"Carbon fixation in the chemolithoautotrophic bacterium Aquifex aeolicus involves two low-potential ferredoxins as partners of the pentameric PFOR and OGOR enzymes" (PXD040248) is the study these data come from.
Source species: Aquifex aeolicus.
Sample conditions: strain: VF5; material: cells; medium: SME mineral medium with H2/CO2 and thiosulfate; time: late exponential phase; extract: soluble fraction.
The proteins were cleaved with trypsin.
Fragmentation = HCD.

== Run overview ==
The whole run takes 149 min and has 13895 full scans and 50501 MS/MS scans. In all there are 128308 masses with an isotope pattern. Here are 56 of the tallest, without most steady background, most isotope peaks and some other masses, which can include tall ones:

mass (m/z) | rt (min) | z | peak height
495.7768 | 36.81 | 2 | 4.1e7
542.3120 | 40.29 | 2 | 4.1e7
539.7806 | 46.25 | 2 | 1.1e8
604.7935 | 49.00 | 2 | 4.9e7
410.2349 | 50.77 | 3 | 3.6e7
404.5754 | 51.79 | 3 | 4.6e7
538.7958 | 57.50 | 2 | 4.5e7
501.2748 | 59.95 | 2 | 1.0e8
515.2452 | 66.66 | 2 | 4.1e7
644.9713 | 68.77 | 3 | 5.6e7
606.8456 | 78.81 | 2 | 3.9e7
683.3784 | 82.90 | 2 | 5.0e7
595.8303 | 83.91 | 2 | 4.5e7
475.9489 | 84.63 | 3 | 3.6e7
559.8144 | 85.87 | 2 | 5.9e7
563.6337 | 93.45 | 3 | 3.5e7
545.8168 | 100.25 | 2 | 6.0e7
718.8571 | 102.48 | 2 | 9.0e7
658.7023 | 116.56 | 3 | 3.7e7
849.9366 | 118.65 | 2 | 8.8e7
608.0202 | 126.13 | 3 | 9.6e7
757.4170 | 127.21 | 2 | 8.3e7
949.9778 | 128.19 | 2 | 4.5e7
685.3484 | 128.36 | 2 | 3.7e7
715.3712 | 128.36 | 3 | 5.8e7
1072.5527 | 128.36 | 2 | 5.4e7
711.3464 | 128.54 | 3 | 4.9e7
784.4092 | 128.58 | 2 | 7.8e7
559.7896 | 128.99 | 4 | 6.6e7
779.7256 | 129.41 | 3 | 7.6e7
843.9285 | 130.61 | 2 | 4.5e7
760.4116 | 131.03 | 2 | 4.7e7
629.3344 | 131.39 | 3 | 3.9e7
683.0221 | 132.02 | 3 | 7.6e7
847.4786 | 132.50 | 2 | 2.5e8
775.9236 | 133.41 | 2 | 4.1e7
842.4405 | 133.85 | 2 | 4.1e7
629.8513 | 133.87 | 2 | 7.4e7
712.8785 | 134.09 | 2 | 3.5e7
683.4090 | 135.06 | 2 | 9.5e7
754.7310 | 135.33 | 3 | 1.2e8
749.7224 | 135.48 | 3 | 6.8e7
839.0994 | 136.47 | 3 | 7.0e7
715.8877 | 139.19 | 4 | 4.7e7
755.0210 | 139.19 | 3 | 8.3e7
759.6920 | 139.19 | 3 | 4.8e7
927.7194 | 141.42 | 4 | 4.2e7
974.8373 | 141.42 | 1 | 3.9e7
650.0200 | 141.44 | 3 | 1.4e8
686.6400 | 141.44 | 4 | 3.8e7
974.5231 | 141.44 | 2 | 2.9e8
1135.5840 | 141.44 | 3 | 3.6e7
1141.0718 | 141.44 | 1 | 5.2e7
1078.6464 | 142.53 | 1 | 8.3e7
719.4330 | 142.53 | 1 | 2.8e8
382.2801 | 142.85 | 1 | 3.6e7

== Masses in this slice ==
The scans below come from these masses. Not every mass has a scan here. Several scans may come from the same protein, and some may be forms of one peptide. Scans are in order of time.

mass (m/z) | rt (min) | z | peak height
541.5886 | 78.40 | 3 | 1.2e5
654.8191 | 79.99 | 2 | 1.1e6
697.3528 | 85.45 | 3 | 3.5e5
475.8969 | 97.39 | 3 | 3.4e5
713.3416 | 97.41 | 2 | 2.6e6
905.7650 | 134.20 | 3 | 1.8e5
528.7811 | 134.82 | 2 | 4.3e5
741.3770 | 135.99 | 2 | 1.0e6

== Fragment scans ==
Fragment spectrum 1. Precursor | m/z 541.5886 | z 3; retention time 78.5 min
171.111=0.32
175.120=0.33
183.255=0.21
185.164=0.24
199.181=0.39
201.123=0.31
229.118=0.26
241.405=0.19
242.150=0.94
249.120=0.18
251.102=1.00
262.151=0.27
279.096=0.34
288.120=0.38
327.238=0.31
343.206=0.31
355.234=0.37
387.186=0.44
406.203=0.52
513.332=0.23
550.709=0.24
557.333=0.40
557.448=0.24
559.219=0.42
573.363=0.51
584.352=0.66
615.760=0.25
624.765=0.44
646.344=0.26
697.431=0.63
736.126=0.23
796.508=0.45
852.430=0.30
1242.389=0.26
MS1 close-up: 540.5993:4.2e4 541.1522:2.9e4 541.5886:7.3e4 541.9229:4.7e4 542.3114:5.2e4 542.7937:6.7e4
Putative peptide: no reliable match

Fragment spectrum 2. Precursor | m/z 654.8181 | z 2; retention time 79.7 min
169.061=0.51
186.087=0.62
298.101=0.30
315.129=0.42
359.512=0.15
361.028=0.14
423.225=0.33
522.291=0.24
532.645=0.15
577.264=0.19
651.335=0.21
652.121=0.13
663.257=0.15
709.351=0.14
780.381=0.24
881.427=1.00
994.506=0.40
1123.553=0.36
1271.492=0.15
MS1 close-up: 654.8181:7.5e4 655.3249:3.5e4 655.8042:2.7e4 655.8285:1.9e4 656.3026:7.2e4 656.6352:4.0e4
Putative peptide: GQEITEEVFEK
Posterior probability: 99%
From: Ornithine carbamoyltransferase (argF, O67607)
Fragment ions: 423.225: y3, 522.291: y4, 651.335: y5, 780.381: y6, 881.427: y7, 994.506: y8, 1123.553: y9, 186.087: b2, 315.129: b3, 169.061: b2-NH3, 298.101: b3-NH3

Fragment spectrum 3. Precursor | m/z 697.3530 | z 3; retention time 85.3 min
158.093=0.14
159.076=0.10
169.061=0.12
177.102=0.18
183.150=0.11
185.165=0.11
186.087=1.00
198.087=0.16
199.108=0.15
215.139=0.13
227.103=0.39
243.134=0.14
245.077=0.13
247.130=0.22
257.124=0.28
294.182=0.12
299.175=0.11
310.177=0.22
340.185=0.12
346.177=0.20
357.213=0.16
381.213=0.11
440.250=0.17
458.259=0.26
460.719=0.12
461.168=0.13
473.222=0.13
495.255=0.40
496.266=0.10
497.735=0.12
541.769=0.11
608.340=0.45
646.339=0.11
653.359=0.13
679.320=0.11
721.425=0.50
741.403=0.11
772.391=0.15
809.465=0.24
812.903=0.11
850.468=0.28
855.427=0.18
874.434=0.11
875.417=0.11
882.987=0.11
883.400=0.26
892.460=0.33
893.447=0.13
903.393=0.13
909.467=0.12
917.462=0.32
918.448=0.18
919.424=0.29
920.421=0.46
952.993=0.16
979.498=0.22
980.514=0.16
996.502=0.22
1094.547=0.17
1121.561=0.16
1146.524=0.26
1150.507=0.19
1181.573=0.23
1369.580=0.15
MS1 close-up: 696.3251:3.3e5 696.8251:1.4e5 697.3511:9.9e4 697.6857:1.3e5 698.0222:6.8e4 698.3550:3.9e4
Putative peptide: ANAPLKENASDEEIINAYK
Posterior probability: 99%
From: Acireductone dioxygenase (mtnD, O67785)
Fragment ions: 310.177: y2, 381.213: y3, 495.255: y4, 608.340: y5, 721.425: y6, 850.468: y7, 979.498: y8, 1094.547: y9, 1181.573: y10, 917.462: y16 2+, 952.993: y17 2+, 186.087: b2, 257.124: b3, 909.467: b9, 996.502: b10, 855.427: b16 2+, 169.061: b2-NH3, 892.460: b9-NH3, 158.093: a2, 159.076: int. AS, 215.139: int. EI-CO, 243.134: int. EI, 245.077: int. DE, 653.359: int. PLKENA

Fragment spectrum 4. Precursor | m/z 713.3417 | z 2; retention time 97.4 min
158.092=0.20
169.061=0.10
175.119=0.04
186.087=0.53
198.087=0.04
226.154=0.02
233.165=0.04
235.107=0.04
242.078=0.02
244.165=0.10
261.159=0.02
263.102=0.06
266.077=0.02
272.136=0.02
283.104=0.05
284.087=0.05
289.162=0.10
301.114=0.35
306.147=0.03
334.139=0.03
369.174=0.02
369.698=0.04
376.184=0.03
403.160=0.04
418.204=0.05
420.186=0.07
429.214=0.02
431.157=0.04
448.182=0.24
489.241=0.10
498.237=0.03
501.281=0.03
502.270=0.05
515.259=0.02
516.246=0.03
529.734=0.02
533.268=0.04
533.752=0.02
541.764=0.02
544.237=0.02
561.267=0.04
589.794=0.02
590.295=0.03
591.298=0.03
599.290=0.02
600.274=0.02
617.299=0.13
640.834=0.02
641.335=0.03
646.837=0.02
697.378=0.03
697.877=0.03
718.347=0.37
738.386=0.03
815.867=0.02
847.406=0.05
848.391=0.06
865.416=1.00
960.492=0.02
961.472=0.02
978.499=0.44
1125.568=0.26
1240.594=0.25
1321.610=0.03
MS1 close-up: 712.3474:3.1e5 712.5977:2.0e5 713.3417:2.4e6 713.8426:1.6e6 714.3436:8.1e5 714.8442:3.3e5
Putative peptide: NADFIFTQAENR
Posterior probability: 99%
From: Ornithine carbamoyltransferase (argF, O67607)
Fragment ions: 175.119: y1, 289.162: y2, 418.204: y3, 489.241: y4, 617.299: y5, 718.347: y6, 865.416: y7, 978.499: y8, 1125.568: y9, 1240.594: y10, 186.087: b2, 301.114: b3, 448.182: b4, 561.267: b5, 272.136: y2-NH3, 599.290: y5-H2O, 600.274: y5-NH3, 847.406: y7-H2O, 848.391: y7-NH3, 960.492: y8-H2O, 961.472: y8-NH3, 169.061: b2-NH3, 283.104: b3-H2O, 284.087: b3-NH3, 431.157: b4-NH3, 544.237: b5-NH3, 158.092: a2, 420.186: a4, 533.268: a5, 233.165: int. FI-CO, 235.107: int. DF-CO, 261.159: int. FI, 263.102: int. DF, 334.139: int. ADF, 376.184: int. DFI

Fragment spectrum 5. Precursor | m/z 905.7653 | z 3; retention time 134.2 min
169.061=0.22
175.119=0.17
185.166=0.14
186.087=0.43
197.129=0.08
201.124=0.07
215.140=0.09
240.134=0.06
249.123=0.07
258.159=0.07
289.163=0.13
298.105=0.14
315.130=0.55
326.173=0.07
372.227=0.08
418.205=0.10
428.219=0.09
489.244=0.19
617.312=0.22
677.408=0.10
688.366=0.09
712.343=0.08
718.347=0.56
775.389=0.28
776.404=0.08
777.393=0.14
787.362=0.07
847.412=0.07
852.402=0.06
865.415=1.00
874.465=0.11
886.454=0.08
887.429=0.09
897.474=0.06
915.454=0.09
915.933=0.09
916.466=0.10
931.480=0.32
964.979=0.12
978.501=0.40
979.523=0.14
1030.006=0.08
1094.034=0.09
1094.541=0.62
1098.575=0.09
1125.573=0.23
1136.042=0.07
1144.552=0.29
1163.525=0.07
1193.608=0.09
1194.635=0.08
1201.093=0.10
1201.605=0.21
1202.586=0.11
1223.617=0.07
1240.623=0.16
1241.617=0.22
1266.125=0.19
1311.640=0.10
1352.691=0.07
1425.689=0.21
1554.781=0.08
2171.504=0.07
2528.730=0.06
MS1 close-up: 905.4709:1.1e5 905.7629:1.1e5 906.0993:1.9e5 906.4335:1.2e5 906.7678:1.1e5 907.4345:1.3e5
Relative to scan 4, this peptide measures about 1289.61 Da heavier. Recurring here: scan 4's y2, y3, y4, y5, y6, y7, y8 and y9.
Putative peptide: GQEITEEVFEKNADFIFTQAENR
Posterior probability: 99%
From: Ornithine carbamoyltransferase (argF, O67607)
Fragment ions: 175.119: y1, 289.163: y2, 418.205: y3, 489.244: y4, 617.312: y5, 718.347: y6, 865.415: y7, 978.501: y8, 1125.573: y9, 1311.640: y11, 1425.689: y12, 777.393: y13 2+, 915.454: y15 2+, 964.979: y16 2+, 1094.034: y18 2+, 1144.552: y19 2+, 1201.093: y20 2+, 186.087: b2, 315.130: b3, 428.219: b4, 787.362: b7, 847.412: y7-H2O, 1136.042: y19-NH3 2+, 169.061: b2-NH3, 298.105: b3-NH3, 197.129: int. IT-H2O, 215.140: int. IT, 249.123: int. FT

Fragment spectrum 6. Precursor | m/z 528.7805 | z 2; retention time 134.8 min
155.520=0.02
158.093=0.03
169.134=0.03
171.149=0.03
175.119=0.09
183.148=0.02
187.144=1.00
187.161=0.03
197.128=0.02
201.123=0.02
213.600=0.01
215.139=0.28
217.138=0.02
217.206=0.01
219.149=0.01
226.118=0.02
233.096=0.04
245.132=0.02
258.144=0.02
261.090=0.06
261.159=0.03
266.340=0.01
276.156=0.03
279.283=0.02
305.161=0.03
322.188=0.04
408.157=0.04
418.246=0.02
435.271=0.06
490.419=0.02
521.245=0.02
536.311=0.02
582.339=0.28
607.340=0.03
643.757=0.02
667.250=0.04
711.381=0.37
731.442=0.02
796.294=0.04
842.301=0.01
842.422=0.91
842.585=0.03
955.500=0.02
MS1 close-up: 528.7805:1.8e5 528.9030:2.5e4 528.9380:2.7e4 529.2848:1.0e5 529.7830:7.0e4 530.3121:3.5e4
Putative peptide: TLMEFLFR
Posterior probability: 99%
From: Ornithine carbamoyltransferase (argF, O67607)
Fragment ions: 175.119: y1, 322.188: y2, 435.271: y3, 582.339: y4, 711.381: y5, 842.422: y6, 955.500: y7, 215.139: b2, 158.093: y1-NH3, 305.161: y2-NH3, 418.246: y3-NH3, 197.128: b2-H2O, 187.144: a2, 217.138: int. LM-CO, 233.096: int. ME-CO, 245.132: int. LM, 261.090: int. ME, 261.159: int. FL, 408.157: int. MEF, 521.245: int. LMEF

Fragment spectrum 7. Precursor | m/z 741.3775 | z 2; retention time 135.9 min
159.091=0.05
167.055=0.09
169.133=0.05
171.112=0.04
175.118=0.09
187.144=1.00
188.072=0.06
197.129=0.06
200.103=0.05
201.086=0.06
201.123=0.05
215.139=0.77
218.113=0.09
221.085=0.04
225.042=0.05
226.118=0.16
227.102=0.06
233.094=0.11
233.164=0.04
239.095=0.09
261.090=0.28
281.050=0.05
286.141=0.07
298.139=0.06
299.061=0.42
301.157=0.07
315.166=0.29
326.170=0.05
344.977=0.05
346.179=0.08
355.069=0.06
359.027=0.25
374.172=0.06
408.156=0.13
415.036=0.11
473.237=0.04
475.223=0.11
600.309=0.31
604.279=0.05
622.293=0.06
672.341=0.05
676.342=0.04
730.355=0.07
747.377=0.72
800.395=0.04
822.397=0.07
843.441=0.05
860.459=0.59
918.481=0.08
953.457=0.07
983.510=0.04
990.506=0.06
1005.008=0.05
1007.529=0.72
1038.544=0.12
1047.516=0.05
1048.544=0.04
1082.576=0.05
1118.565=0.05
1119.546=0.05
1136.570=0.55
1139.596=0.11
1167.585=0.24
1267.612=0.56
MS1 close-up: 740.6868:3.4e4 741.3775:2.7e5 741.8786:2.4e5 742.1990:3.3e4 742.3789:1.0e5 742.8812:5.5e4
Against scan 6, the neutral mass is about 425.19 Da heavier. The peaks in common include that scan's b2. Moved by the same mass: that scan's y1 to 600.309 (y5 here), y2 to 747.377 (y6 here), y3 to 860.459 (y7 here), y4 to 1007.529 (y8 here), y5 to 1136.570 (y9 here).
Putative peptide: TLMEFLFREPQA
Posterior probability: 99%
From: Ornithine carbamoyltransferase (argF, O67607)
Fragment ions: 218.113: y2, 315.166: y3, 600.309: y5, 747.377: y6, 860.459: y7, 1007.529: y8, 1136.570: y9, 1267.612: y10, 215.139: b2, 346.179: b3, 475.223: b4, 622.293: b5, 1038.544: b8, 1167.585: b9, 200.103: y2-H2O, 201.086: y2-NH3, 298.139: y3-NH3, 730.355: y6-NH3, 843.441: y7-NH3, 990.506: y8-NH3, 1118.565: y9-H2O, 1119.546: y9-NH3, 197.129: b2-H2O, 604.279: b5-H2O, 187.144: a2, 1139.596: a9, 226.118: int. PQ, 227.102: int. EP, 233.094: int. ME-CO, 261.090: int. ME, 374.172: int. LME, 408.156: int. MEF

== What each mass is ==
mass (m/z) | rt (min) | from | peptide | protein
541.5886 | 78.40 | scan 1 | not assigned | -
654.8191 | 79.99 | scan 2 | GQEITEEVFEK | argF
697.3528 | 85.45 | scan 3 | ANAPLKENASDEEIINAYK | mtnD
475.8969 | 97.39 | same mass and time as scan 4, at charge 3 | NADFIFTQAENR | argF
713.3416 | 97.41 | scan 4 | NADFIFTQAENR | argF
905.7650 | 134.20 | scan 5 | GQEITEEVFEKNADFIFTQAENR | argF
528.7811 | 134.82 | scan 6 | TLMEFLFR | argF
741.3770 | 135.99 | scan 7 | TLMEFLFREPQA | argF

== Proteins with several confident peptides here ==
- Scans 2, 4, 5, 6 and 7: 5 peptides of Ornithine carbamoyltransferase (argF, O67607). These scans cover residues 267-289 and 295-306 of its 306 residues.